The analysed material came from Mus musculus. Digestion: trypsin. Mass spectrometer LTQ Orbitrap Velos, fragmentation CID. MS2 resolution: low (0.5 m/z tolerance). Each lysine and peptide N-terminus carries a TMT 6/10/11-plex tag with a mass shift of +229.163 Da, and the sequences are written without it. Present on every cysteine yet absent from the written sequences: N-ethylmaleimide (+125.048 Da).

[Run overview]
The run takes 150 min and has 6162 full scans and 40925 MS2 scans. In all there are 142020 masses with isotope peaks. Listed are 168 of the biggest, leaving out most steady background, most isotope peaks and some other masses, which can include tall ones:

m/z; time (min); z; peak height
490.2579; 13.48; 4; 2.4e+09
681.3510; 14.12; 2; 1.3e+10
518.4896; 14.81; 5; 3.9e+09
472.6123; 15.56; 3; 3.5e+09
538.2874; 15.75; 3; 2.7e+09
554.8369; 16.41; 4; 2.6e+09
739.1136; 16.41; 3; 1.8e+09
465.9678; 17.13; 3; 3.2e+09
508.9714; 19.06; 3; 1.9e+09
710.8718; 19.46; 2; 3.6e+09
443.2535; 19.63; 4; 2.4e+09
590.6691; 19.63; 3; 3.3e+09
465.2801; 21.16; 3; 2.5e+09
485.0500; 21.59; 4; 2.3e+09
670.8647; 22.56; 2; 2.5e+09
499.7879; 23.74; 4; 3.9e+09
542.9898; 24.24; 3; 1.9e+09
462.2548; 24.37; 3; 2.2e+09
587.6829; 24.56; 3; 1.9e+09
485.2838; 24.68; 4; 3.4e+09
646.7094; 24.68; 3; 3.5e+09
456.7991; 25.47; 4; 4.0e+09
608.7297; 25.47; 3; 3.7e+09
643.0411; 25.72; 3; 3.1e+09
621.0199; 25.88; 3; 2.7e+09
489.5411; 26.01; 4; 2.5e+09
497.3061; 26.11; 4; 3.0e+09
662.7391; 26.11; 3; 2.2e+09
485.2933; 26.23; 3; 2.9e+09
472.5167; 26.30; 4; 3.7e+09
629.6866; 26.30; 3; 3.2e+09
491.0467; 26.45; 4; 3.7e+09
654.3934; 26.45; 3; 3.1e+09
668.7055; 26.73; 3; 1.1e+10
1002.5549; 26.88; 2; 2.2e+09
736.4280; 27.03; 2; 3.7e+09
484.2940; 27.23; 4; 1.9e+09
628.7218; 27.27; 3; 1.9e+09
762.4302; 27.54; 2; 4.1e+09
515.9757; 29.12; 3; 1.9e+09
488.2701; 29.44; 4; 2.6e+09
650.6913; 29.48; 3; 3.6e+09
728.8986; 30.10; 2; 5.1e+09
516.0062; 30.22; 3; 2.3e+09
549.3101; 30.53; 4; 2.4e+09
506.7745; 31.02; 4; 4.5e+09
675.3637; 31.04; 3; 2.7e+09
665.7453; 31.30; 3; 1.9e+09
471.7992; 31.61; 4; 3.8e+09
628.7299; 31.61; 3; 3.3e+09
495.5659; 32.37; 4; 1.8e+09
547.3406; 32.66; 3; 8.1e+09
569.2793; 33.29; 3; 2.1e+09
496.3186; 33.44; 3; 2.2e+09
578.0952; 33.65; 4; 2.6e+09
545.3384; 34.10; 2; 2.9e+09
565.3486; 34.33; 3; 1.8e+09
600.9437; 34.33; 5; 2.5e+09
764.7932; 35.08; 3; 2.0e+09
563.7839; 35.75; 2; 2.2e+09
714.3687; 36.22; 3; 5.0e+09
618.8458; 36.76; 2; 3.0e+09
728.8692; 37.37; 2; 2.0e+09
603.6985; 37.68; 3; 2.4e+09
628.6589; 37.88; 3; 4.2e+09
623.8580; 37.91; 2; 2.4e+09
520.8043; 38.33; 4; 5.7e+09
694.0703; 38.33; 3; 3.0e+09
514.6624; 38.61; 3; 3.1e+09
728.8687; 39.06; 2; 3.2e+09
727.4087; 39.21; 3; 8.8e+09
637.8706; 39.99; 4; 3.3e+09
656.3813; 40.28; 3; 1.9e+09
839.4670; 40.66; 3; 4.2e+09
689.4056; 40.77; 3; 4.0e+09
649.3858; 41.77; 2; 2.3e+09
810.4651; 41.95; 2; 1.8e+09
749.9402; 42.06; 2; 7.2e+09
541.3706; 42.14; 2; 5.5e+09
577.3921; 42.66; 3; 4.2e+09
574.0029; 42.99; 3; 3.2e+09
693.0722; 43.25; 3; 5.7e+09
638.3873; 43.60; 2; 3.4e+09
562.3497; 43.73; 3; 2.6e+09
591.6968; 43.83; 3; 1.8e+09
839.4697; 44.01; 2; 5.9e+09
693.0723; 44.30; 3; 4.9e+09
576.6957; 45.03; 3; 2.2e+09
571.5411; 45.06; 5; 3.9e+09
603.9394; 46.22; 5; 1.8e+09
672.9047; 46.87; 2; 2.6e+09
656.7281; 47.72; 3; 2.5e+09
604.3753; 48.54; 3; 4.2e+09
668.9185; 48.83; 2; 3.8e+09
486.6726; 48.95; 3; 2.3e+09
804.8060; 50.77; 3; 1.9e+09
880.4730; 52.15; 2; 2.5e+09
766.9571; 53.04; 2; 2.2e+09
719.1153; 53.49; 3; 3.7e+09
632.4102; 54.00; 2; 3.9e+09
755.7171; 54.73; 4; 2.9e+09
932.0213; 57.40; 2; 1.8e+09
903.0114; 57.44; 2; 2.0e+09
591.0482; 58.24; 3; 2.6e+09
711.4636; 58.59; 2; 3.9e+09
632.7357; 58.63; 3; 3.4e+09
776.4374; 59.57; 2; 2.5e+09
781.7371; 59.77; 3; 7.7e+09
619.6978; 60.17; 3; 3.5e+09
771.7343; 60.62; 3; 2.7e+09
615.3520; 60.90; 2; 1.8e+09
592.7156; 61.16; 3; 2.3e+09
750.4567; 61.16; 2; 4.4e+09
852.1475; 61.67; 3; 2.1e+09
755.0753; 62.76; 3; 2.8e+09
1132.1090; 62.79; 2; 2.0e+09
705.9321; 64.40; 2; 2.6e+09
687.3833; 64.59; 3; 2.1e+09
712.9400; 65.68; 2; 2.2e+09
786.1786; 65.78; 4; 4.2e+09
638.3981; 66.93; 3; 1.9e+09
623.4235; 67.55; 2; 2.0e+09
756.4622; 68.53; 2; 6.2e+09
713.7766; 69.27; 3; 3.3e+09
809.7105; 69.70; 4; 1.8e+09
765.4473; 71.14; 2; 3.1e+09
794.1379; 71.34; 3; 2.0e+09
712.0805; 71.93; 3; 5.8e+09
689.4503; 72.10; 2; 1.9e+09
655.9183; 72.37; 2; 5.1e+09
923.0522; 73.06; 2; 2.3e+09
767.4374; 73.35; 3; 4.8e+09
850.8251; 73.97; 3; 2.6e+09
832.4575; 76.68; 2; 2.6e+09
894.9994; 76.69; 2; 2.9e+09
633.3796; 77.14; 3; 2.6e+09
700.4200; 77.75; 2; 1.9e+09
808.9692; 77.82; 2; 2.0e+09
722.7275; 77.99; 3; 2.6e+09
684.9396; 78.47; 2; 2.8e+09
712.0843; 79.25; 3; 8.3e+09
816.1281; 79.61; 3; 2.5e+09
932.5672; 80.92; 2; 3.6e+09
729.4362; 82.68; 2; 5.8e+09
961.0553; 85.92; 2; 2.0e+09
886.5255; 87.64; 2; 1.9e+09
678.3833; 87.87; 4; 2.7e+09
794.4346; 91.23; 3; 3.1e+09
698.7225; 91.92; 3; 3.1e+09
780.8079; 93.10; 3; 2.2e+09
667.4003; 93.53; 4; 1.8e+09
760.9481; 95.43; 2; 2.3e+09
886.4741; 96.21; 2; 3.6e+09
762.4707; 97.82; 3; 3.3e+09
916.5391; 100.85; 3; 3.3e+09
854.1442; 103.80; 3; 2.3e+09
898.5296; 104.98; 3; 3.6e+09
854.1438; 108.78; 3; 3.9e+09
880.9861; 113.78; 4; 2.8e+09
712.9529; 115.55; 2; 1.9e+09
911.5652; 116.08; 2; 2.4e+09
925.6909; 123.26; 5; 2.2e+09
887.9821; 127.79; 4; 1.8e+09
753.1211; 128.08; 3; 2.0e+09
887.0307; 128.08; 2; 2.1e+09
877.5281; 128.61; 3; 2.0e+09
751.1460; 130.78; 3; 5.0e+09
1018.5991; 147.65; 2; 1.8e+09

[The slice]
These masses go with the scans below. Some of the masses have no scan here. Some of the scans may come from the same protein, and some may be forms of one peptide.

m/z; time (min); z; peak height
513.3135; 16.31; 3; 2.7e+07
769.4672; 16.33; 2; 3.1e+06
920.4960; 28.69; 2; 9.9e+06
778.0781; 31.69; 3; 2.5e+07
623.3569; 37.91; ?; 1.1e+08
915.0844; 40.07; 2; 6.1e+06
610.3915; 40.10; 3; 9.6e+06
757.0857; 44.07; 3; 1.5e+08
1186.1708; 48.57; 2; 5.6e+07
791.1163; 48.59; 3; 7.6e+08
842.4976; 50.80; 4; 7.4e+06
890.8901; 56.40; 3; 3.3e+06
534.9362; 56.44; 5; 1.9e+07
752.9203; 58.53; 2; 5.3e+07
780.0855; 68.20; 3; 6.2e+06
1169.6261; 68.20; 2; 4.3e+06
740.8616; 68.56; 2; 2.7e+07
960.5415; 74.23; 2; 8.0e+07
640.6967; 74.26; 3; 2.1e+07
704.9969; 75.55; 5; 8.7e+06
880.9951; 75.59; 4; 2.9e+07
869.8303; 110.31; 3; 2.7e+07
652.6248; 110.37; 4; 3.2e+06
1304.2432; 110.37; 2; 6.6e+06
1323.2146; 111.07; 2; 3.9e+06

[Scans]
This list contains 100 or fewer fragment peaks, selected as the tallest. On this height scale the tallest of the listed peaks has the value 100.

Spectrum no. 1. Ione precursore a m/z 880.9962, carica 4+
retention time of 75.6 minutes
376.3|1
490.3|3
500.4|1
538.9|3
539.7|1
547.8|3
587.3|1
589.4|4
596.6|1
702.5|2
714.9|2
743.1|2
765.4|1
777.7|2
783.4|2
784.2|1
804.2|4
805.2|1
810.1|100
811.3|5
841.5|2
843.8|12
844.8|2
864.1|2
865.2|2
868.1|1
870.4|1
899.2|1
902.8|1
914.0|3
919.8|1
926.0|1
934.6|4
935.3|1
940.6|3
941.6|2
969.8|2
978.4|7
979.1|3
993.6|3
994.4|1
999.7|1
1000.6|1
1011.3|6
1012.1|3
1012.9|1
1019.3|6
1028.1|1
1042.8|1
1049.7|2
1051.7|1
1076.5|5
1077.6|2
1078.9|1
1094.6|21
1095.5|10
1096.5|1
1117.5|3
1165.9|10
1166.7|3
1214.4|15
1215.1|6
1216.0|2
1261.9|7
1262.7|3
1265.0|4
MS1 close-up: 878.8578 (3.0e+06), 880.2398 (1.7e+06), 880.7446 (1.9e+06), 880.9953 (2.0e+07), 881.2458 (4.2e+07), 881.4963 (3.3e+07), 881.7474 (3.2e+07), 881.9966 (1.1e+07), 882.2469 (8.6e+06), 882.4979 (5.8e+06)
Explained peaks:
490.3: y2 +NK
589.4: y3 +V
1019.3: y17²⁺
1117.5: y19²⁺ +PV
1165.9: y20²⁺ +P
1214.4: y21²⁺ +P
810.1: y21³⁺
1265.0: y22²⁺ +T
843.8: y22³⁺
783.4: b5
993.6: b7 +PI
1094.6: b8 +T
547.8: b8²⁺
1261.9: b22²⁺
1076.5: b8-H2O
784.2: b5 M+1
994.4: b7 M+1
1077.6: b8-H2O M+1
1095.5: b8 M+1
Rank 1: HMPTSPITPPPVPGERPPSSMVPSILVNK, probability 0.99
From: Glutathione hydrolase 5 proenzyme (Ggt5, Q9Z2A9)

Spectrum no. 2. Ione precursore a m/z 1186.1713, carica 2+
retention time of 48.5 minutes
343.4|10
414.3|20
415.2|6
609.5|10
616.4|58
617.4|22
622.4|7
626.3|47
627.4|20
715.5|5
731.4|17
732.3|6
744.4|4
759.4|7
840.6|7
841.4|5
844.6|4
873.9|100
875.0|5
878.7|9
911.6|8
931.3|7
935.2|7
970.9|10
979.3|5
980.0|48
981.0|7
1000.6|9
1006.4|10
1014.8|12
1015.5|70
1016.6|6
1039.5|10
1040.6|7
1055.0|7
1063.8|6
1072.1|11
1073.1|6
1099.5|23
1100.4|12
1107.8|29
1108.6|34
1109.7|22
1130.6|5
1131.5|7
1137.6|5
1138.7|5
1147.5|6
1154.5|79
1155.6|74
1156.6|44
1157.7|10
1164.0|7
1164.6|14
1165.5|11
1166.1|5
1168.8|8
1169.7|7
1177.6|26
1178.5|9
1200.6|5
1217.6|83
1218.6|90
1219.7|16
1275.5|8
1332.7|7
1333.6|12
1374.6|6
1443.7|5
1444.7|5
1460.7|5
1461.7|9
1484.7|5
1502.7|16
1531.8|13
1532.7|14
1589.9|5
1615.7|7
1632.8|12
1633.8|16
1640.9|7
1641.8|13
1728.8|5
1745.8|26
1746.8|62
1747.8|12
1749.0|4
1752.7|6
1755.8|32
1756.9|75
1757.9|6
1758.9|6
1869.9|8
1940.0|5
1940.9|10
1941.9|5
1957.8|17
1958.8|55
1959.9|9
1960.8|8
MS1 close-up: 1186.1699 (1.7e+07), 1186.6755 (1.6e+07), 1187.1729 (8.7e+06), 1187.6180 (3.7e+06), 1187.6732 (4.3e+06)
Explained peaks:
616.4: y6
731.4: y7 +D
1217.6: y9 +KE
609.5: y9²⁺
1332.7: y10 +D
1460.7: y11 +Q
1531.8: y12 +A
1632.8: y13 +T
1745.8: y14 +L
873.9: y14²⁺
1957.8: y16 +PD
1015.5: y17²⁺ +A
343.4: b1 +I
414.3: b2 +A
626.3: b4 +PD
840.6: b6 +LT
911.6: b7 +A
1039.5: b8 +Q
1154.5: b9 +D
1640.9: b11 +KE
1755.8: b12 +D
878.7: b12²⁺
1200.6: y9-NH3
1443.7: y11-NH3
1615.7: y13-NH3
1728.8: y14-NH3
1940.9: y16-NH3
1137.6: b9-NH3
617.4: y6 M+1
627.4: b4 M+1
732.3: y7 M+1
1040.6: b8 M+1
1444.7: y11-NH3 M+1
1532.7: y12 M+1
1941.9: y16-NH3 M+1
Rank 1: IAPDLTAQDKEDIASVAR, probability 0.99
From: Dihydroorotate dehydrogenase (quinone), mitochondrial (Dhodh, O35435)

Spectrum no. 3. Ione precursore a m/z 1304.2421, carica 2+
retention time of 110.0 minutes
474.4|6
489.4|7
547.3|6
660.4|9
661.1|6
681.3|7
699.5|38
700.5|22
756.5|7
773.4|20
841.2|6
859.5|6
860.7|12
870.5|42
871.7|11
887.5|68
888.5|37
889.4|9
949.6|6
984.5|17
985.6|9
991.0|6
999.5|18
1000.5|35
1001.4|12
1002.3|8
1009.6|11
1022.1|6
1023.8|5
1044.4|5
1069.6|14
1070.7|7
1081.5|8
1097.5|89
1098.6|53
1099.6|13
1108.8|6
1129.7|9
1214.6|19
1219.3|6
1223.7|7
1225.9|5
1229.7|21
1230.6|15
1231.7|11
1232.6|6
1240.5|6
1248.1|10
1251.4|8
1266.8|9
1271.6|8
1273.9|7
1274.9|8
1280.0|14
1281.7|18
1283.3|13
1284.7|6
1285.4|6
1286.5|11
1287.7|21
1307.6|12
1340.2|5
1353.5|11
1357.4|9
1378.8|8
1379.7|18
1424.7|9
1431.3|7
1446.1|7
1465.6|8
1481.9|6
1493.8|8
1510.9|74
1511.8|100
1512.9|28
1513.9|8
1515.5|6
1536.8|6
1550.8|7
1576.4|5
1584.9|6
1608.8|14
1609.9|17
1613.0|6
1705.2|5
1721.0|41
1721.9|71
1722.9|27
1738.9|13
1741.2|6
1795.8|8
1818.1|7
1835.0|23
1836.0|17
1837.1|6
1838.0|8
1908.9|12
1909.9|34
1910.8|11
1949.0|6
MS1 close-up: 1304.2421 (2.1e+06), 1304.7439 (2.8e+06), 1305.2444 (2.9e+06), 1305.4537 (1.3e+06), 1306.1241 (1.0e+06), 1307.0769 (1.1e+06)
Explained peaks:
489.4: y2 +LK
699.5: y4 +PL
870.5: y6 +GN
999.5: y7 +E
1229.7: y9 +TE
1510.9: y12 +PLA
1721.0: y14 +PL
1835.0: y15 +N
474.4: b2 +N(+0.98)E
660.4: b4 +VS
773.4: b5 +L
887.5: b6 +N
984.5: b7 +P
1097.5: b8 +L
1307.6: b10 +PL
1378.8: b11 +A
1608.8: b13 +TE
1908.9: b16 +EGN
1493.8: y12-NH3
1818.1: y15-NH3
859.5: a6
1069.6: a8
700.5: y4 M+1
871.7: y6 M+1
888.5: b6 M+1
985.6: b7 M+1
1098.6: b8 M+1
1230.6: y9 M+1
1836.0: y15 M+1
Rank 1: N(+0.98)EVSLNPLPLATEEGNPLLK, probability 0.95
From: Amino acid transporter (Slc1a5, Q3UFR4)

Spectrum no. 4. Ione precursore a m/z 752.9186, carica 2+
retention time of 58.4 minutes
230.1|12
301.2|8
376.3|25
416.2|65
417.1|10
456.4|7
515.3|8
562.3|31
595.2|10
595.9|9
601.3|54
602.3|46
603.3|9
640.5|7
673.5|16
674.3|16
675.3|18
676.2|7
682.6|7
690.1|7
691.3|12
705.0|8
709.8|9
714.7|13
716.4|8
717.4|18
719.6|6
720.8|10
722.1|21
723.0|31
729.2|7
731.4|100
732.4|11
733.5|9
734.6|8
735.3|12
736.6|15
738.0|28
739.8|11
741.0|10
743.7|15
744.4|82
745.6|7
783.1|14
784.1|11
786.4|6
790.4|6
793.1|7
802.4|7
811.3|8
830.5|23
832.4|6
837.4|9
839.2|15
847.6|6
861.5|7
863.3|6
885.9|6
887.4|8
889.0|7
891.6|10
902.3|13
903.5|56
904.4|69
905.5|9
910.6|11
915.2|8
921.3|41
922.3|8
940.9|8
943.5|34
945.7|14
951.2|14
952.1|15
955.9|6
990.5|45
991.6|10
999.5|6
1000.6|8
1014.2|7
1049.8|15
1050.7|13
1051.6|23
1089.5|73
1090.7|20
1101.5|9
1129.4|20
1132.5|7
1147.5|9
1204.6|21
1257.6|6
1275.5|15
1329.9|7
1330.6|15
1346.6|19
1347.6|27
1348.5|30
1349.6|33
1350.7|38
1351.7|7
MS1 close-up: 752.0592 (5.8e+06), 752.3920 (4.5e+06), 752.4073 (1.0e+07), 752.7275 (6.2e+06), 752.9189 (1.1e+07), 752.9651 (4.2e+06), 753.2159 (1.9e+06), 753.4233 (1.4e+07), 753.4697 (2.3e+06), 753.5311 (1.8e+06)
Explained peaks:
376.3: y1 +K
562.3: y2 +W
675.3: y3 +L
903.5: y4 +C
990.5: y5 +S
1089.5: y6 +V
1204.6: y7 +D
301.2: b1 +A
416.2: b2 +D
515.3: b3 +V
830.5: b5 +SC
943.5: b6 +L
1129.4: b7 +W
802.4: a5
1101.5: a7
743.7: parent-H2O²⁺
417.1: b2 M+1
676.2: y3 M+1
991.6: y5 M+1
1090.7: y6 M+1
Rank 1: ADVSCLWK, probability 0.99
From: Superkiller complex protein 3 (Skic3, F8VPK0)

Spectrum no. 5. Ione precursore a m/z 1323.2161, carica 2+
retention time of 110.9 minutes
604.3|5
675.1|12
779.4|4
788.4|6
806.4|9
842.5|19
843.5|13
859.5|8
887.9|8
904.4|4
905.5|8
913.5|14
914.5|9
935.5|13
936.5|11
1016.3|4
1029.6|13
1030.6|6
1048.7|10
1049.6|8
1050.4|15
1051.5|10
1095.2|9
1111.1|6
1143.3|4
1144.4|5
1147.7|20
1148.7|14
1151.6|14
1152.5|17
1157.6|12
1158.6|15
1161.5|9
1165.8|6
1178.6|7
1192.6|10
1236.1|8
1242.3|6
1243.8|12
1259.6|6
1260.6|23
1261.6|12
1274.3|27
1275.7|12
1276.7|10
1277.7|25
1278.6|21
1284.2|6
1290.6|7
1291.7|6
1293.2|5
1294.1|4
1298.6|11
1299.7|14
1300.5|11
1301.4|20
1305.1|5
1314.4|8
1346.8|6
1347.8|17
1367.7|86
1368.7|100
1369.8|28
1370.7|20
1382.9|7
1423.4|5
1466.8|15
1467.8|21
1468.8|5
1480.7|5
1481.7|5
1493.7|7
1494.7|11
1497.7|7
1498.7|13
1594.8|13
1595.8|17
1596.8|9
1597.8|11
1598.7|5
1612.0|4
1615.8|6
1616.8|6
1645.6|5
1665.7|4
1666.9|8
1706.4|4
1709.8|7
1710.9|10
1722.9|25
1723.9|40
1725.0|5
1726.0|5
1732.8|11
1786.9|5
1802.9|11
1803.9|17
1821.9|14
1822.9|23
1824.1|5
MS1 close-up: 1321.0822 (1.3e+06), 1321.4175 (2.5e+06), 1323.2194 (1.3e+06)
Explained peaks:
842.5: y8
913.5: y9 +A
1050.4: y10 +H
1151.6: y11 +T
1298.6: y12 +F
1498.7: y14 +Q(+0.98)A
1597.8: y15 +V
1710.9: y16 +L
806.4: b5
935.5: b6 +E
1048.7: b7 +L
1147.7: b8 +V
1347.8: b10 +Q(+0.98)A
1595.8: b12 +FT
1732.8: b13 +H
1803.9: b14 +A
1480.7: y14-H2O
1481.7: y14-NH3
1821.9: y17-H2O
1822.9: y17-NH3
788.4: b5-H2O
1259.6: b9-NH3
1786.9: b14-NH3
1466.8: a11
1314.4: parent-H2O²⁺
914.5: y9 M+1
1049.6: b7 M+1
1051.5: y10 M+1
1148.7: b8 M+1
1596.8: b12 M+1
1598.7: y15 M+1
1824.1: y17-NH3 M+1
Rank 1: VFTTQELVQ(+0.98)AFTHAPAALEADR, probability 0.65; or VFTTQELVQAFTHAPAALEADR picked at isotope +1, probability 0.20
Deamidation and a 13C precursor both add about 1 Da.
From: Activator of 90 kDa heat shock protein ATPase homolog 1 (Ahsa1, Q8BK64)

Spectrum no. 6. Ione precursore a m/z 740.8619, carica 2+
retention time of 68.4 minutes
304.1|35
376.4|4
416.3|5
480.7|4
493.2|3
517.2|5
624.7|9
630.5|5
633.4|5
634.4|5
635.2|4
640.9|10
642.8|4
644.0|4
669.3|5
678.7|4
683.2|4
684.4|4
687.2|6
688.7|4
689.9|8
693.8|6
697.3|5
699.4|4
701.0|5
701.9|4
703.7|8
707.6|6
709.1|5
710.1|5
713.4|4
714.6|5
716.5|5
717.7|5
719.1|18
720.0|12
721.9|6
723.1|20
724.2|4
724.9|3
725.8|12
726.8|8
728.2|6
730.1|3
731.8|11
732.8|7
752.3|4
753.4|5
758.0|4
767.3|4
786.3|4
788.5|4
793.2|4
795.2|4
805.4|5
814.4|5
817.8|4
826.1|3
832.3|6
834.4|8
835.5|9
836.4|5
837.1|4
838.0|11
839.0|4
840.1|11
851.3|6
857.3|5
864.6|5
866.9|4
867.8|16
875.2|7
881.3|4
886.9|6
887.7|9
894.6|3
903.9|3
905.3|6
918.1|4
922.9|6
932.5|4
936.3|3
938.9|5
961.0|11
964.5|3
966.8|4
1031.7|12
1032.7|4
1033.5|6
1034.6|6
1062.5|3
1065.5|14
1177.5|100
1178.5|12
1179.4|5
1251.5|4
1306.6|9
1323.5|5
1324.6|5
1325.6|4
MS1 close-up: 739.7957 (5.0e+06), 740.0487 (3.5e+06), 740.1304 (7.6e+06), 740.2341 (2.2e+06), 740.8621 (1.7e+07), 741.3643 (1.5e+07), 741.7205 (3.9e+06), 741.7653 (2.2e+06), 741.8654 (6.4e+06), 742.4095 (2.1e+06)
Explained peaks:
304.1: y2 +ER
851.3: y6
964.5: y7 +L
1065.5: y8 +T
416.3: b1 +W
517.2: b2 +T
630.5: b3 +L
834.4: b5 +GF
1062.5: b6 +C
1177.5: b7 +D
1306.6: b8 +E
731.8: parent-H2O²⁺
1178.5: b7 M+1
Rank 1: WTLGFCDER, probability 0.99
From: 6-phosphogluconolactonase (Pgls, Q9CQ60)

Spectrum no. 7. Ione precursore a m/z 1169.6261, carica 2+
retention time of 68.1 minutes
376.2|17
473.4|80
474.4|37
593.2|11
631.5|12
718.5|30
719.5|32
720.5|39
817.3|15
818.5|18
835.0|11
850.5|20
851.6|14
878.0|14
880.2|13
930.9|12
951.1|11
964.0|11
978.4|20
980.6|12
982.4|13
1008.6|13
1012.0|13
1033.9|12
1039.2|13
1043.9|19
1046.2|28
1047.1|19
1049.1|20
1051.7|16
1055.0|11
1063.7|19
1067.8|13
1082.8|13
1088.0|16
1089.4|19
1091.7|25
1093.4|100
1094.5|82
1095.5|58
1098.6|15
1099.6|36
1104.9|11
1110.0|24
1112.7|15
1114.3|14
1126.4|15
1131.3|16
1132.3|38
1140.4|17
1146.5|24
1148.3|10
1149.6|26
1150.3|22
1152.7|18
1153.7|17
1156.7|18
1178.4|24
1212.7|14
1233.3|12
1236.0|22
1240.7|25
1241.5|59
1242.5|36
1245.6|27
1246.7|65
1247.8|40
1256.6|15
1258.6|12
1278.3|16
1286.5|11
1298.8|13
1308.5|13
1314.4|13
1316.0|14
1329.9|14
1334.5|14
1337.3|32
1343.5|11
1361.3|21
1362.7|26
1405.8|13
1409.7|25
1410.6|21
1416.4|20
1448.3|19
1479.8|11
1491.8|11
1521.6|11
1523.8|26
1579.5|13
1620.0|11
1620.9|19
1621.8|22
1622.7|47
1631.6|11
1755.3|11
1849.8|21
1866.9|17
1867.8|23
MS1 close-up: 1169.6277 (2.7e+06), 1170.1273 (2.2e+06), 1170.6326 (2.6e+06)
Explained peaks:
376.2: y1 +K
473.4: y2 +P
631.5: y4 +SA
718.5: y5 +S
1098.6: y9
1245.6: y10 +F
720.5: b4
978.4: b6 +EE
1093.4: b7 +D
1240.7: b8 +F
1620.9: b12
1094.5: b7 M+1
1621.8: b12 M+1
Rank 1: NTFQEEDFPALVSSAPK, probability 0.99
From: E3 ubiquitin-protein ligase ZNF598 (Znf598, Q80YR4)

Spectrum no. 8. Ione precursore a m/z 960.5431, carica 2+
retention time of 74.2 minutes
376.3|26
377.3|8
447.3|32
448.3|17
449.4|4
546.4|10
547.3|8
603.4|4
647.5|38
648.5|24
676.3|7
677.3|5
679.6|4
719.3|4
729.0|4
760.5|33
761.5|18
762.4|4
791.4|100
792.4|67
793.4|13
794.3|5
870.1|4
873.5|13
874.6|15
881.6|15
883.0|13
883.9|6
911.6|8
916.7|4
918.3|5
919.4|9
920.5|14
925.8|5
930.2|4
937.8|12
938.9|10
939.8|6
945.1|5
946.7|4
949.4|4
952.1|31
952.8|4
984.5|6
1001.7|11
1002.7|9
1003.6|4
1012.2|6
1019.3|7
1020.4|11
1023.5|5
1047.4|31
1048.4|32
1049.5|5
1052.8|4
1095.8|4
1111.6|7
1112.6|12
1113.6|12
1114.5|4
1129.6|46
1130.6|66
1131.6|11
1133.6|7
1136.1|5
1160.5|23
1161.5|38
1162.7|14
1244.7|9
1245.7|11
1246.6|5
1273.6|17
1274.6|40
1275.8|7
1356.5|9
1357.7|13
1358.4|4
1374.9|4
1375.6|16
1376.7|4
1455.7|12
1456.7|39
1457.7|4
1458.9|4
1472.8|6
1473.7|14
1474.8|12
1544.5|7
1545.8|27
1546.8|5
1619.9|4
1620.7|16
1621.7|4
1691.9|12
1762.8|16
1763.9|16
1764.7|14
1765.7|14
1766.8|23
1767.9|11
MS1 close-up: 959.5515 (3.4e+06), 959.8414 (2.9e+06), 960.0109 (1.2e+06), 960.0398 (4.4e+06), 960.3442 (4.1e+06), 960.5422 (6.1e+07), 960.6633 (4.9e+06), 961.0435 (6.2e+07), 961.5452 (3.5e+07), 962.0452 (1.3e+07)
Explained peaks:
376.3: y1 +K
447.3: y2 +A
546.4: y3 +V
647.5: y4 +T
760.5: y5 +L
873.5: y6 +L
1001.7: y7 +Q
1129.6: y8 +Q
1244.7: y9 +D
1472.8: y10 +C
1619.9: y11 +F
448.3: b2 +AF
676.3: b3 +C
791.4: b4 +D
919.4: b5 +Q
1047.4: b6 +Q
1160.5: b7 +L
1273.6: b8 +L
1473.7: b10 +TV
984.5: y7-NH3
1112.6: y8-NH3
1357.7: b9-NH3
1456.7: b10-NH3
1455.7: b10-H2O or y10-NH3
377.3: y1 M+1
449.4: b2 M+1
761.5: y5 M+1
1002.7: y7 M+1
1457.7: b10-NH3 M+1
1474.8: b10 M+1
Rank 1: AFCDQQLLTVAK, probability 0.99
From: Glutamyl-tRNA(Gln) amidotransferase subunit A, mitochondrial (Qrsl1, Q9CZN8)

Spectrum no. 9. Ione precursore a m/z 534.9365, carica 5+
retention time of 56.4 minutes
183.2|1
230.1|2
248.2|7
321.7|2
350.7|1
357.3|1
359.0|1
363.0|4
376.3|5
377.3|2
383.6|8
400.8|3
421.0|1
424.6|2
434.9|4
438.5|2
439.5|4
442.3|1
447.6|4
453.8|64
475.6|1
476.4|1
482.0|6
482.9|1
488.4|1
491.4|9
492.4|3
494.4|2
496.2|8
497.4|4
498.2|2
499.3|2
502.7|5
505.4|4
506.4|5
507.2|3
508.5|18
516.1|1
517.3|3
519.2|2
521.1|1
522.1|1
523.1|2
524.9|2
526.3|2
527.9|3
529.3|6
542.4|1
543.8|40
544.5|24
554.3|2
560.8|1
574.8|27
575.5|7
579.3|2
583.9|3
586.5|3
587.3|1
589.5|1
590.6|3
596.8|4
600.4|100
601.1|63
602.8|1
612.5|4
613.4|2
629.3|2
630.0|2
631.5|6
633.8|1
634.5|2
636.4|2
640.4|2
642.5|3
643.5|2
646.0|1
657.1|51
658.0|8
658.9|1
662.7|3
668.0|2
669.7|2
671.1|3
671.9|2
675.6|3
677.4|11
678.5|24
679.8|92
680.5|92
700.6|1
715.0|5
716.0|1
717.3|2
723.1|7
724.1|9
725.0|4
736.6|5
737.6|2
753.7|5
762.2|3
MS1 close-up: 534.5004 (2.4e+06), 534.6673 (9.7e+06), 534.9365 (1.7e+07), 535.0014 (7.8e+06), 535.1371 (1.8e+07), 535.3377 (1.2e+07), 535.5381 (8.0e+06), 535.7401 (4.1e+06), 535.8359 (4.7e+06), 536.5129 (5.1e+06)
Explained peaks:
376.3: y1 +K
505.4: y2 +E
642.5: y3 +H
574.8: y7²⁺
679.8: y9²⁺ +PI
453.8: y9³⁺
491.4: y10³⁺ +I
508.5: b5²⁺
543.8: b6²⁺ +A
600.4: b7²⁺ +L
657.1: b8²⁺ +I
677.4: b14³⁺
Rank 1: KLPAFALIPIHQLQHEK, probability 0.99
From: E3 ubiquitin-protein ligase ZNF598 (Znf598, Q80YR4)

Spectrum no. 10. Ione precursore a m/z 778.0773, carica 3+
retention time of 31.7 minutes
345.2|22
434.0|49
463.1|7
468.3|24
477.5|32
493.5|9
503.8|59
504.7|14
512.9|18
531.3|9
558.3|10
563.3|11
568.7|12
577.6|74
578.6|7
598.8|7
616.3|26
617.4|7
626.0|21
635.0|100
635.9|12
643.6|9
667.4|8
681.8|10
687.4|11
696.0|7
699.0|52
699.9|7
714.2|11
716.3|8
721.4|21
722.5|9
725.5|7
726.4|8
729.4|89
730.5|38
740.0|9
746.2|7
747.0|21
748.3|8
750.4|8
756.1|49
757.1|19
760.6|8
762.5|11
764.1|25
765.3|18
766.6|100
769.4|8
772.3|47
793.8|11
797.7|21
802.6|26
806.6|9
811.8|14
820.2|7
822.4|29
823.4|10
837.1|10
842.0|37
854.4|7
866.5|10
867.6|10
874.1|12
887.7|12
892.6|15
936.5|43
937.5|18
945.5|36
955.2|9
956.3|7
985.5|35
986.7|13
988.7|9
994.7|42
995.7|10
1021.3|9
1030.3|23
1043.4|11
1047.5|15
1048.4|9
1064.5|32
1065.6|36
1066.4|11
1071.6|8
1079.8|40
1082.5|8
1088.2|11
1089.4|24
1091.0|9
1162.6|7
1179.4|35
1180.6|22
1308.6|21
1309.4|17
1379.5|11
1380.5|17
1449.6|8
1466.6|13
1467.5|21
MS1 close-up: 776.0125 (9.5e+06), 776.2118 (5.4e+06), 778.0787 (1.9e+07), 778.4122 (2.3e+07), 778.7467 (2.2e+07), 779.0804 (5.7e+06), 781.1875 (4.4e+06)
Explained peaks:
345.2: y3 +AVR
558.3: y5 +NV
721.4: y6 +Y
822.4: y7 +T
936.5: y8 +N
1064.5: y9 +Q
1308.6: y11 +ED
1466.6: y13 +SA
802.6: y14²⁺ +H
616.3: b4
729.4: b5 +L
866.5: b6 +H
434.0: b6²⁺
477.5: b7²⁺ +S
512.9: b8²⁺ +A
577.6: b9²⁺ +E
635.0: b10²⁺ +D
699.0: b11²⁺ +Q
756.1: b12²⁺ +N
806.6: b13²⁺ +T
994.7: b16²⁺ +YNV
1030.3: b17²⁺ +A
1079.8: b18²⁺ +V
1047.5: y9-NH3
1162.6: y10-NH3
1449.6: y13-NH3
747.0: b12-H2O²⁺
985.5: b16-H2O²⁺
772.3: parent-H2O³⁺
617.4: b4 M+1
722.5: y6 M+1
730.5: b5 M+1
823.4: y7 M+1
937.5: y8 M+1
1048.4: y9-NH3 M+1
1309.4: y11 M+1
Rank 1: ATTLLHSAEDQNTYNVAVR, probability 0.99
From: Superkiller complex protein 3 (Skic3, F8VPK0)

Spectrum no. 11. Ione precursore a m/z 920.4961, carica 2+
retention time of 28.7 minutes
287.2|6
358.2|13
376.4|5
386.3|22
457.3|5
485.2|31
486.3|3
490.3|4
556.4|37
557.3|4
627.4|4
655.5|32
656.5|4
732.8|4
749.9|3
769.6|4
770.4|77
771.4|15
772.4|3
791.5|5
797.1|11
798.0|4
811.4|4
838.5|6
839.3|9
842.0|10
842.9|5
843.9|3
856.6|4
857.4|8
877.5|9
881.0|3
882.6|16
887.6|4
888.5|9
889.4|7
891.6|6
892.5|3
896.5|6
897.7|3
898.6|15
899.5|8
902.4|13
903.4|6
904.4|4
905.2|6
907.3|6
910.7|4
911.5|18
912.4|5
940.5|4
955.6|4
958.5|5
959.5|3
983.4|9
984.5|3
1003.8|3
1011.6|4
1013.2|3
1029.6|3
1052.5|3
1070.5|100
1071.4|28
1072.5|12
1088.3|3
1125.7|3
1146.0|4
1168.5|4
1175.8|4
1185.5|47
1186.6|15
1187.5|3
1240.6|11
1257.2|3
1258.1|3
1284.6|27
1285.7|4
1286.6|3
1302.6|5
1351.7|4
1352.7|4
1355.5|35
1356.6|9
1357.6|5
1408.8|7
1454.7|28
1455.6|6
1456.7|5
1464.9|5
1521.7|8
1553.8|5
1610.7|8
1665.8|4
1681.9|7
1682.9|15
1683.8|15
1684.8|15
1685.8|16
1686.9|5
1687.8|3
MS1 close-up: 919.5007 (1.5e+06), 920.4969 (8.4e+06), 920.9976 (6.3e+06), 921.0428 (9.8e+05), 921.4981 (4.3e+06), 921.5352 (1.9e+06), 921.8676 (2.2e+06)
Explained peaks: no ion series assigned
Rank 1: unidentified

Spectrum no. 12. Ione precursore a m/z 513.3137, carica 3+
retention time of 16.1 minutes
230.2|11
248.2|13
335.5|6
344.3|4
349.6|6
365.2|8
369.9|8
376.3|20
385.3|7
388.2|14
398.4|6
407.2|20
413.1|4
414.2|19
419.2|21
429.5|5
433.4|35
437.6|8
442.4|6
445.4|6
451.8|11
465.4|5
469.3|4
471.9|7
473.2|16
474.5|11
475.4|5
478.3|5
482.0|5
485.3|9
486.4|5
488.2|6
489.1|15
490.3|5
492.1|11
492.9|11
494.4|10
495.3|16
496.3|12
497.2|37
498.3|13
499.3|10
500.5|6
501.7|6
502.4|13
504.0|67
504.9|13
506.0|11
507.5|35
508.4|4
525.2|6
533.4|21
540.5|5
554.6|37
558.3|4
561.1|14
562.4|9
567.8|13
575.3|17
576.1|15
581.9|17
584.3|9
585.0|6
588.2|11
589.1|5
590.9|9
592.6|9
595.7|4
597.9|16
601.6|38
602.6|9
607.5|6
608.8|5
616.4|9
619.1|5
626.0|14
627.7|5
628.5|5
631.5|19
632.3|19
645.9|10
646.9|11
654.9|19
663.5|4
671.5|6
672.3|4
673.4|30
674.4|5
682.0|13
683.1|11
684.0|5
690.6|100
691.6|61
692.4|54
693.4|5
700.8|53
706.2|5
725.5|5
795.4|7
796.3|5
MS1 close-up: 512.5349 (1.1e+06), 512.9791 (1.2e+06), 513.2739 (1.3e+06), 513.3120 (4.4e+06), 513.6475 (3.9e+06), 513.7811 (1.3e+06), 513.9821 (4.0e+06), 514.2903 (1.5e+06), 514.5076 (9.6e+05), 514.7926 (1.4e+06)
Explained peaks:
376.3: y1 +K
473.2: y2 +P
597.9: y9²⁺
344.3: b2 +GG
533.4: b9²⁺
581.9: b10²⁺ +P
507.5: parent-H2O³⁺
Rank 1: GGPGPSQRVPK, probability 0.90
From: pre-mRNA 3' end processing protein WDR33 (Wdr33, Q8K4P0)

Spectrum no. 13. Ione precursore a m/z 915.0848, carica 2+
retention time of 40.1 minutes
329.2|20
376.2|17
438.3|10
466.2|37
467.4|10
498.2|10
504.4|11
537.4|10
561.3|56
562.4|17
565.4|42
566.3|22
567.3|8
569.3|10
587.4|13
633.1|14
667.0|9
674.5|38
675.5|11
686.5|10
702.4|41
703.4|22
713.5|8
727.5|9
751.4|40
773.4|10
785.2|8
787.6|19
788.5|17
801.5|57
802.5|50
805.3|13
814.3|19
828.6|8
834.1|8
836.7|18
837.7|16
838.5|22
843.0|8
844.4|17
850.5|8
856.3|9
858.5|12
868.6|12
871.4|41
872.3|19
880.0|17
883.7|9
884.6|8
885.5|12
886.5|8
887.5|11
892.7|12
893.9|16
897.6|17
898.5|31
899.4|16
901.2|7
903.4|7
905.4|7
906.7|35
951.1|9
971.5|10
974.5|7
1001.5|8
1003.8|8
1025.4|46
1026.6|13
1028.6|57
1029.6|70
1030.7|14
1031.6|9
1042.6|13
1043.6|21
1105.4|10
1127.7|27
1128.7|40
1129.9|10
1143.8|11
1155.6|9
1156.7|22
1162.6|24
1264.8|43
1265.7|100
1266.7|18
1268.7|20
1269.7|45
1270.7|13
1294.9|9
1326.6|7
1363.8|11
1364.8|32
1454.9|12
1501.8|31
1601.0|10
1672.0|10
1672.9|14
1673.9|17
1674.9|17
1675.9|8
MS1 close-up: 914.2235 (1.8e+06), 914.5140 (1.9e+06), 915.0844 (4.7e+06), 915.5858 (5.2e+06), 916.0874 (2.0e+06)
Explained peaks:
376.2: y1 +K
504.4: y2 +Q
561.3: y3 +G
674.5: y4 +L
787.6: y5 +L
858.5: y6 +A
1028.6: y8 +LG
1127.7: y9 +V
1264.8: y10 +H
633.1: y10²⁺
1363.8: y11 +V
751.4: y12²⁺ +H
329.2: b1 +V
466.2: b2 +H
565.4: b3 +V
702.4: b4 +H
801.5: b5 +V
971.5: b7 +LG
1042.6: b8 +A
1155.6: b9 +L
1268.7: b10 +L
898.5: y7-NH3
438.3: a2
537.4: a3
773.4: a5
467.4: b2 M+1
562.4: y3 M+1
675.5: y4 M+1
703.4: b4 M+1
899.4: y7-NH3 M+1
Rank 1: VHVHVLGALLGQK, probability 0.99
From: Superkiller complex protein 3 (Skic3, F8VPK0)

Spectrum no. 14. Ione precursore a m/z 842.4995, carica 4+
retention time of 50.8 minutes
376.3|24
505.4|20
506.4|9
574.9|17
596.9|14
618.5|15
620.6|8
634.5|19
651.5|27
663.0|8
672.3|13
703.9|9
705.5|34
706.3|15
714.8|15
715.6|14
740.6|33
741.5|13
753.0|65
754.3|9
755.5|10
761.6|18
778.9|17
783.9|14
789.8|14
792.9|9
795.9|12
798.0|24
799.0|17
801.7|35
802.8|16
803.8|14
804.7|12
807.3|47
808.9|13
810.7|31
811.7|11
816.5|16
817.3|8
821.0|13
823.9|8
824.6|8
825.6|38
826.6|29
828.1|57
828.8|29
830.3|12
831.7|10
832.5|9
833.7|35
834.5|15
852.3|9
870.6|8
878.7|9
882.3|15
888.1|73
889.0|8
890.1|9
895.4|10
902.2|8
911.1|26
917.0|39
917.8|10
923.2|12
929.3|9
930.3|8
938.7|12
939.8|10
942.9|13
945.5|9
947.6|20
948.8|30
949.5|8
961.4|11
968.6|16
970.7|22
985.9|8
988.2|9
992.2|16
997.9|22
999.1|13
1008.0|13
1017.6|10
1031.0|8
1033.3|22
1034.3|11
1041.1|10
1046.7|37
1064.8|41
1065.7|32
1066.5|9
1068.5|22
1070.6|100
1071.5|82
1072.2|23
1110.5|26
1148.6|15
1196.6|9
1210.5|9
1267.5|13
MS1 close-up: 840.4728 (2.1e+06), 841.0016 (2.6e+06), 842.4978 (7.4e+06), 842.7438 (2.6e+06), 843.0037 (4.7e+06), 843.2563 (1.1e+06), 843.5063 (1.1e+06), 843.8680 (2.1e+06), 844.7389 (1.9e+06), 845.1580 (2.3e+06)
Explained peaks:
376.3: y1 +K
505.4: y2 +E
618.5: y3 +L
705.5: y4 +S
833.7: y5 +Q
947.6: y6 +N
1110.5: y7 +Y
1033.3: y13²⁺
651.5: b9²⁺
830.3: b10²⁺ +K
753.0: b15³⁺
1210.5: b16²⁺ +Y
807.3: b16³⁺
1267.5: b17²⁺ +N
888.1: b18³⁺ +Q
917.0: b19³⁺ +S
506.4: y2 M+1
706.3: y4 M+1
834.5: y5 M+1
Rank 1: SAVAASLKDKEILQNYNQSLEK picked at isotope +1, probability 0.95
From: Superkiller complex protein 3 (Skic3, F8VPK0)

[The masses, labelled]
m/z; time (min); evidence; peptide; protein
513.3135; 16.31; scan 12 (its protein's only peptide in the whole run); GGPGPSQRVPK; Wdr33 (rests on one peptide)
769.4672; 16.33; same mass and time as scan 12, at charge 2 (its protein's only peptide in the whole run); GGPGPSQRVPK; Wdr33 (rests on one peptide)
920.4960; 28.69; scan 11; not assigned; -
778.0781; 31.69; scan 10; ATTLLHSAEDQNTYNVAVR; Skic3
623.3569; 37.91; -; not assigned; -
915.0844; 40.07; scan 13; VHVHVLGALLGQK; Skic3
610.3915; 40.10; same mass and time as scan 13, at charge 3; VHVHVLGALLGQK; Skic3
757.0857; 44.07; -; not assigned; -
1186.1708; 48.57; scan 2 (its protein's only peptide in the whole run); IAPDLTAQDKEDIASVAR; Dhodh (rests on one peptide)
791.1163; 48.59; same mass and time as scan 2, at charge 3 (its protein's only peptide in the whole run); IAPDLTAQDKEDIASVAR; Dhodh (rests on one peptide)
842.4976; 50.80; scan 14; SAVAASLKDKEILQNYNQSLEK picked at isotope +1; Skic3
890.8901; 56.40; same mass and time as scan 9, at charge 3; KLPAFALIPIHQLQHEK; Znf598
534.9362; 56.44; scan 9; KLPAFALIPIHQLQHEK; Znf598
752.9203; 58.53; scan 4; ADVSCLWK; Skic3
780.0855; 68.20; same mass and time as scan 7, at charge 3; NTFQEEDFPALVSSAPK; Znf598
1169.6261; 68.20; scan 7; NTFQEEDFPALVSSAPK; Znf598
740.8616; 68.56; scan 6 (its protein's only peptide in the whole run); WTLGFCDER; Pgls (rests on one peptide)
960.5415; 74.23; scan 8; AFCDQQLLTVAK; Qrsl1
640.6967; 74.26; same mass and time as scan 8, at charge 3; AFCDQQLLTVAK; Qrsl1
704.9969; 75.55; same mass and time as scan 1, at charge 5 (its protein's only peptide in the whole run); HMPTSPITPPPVPGERPPSSMVPSILVNK; Ggt5 (rests on one peptide)
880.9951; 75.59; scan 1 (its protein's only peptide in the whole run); HMPTSPITPPPVPGERPPSSMVPSILVNK; Ggt5 (rests on one peptide)
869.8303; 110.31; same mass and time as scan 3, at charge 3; N(+0.98)EVSLNPLPLATEEGNPLLK; Slc1a5
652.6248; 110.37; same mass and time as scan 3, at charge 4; N(+0.98)EVSLNPLPLATEEGNPLLK; Slc1a5
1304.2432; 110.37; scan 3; N(+0.98)EVSLNPLPLATEEGNPLLK; Slc1a5
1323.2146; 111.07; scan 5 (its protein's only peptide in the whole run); VFTTQELVQ(+0.98)AFTHAPAALEADR (uncertain); Ahsa1 (rests on one peptide)

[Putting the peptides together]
- Scans 4, 10, 13 and 14: 4 peptides of Superkiller complex protein 3 (Skic3, F8VPK0). These scans cover residues 711-718, 735-747, 1006-1024 and 1304-1325 of its 1563 residues.
- Scans 7 and 9: 2 peptides of E3 ubiquitin-protein ligase ZNF598 (Znf598, Q80YR4). These scans cover residues 78-94 and 474-490 of its 908 residues.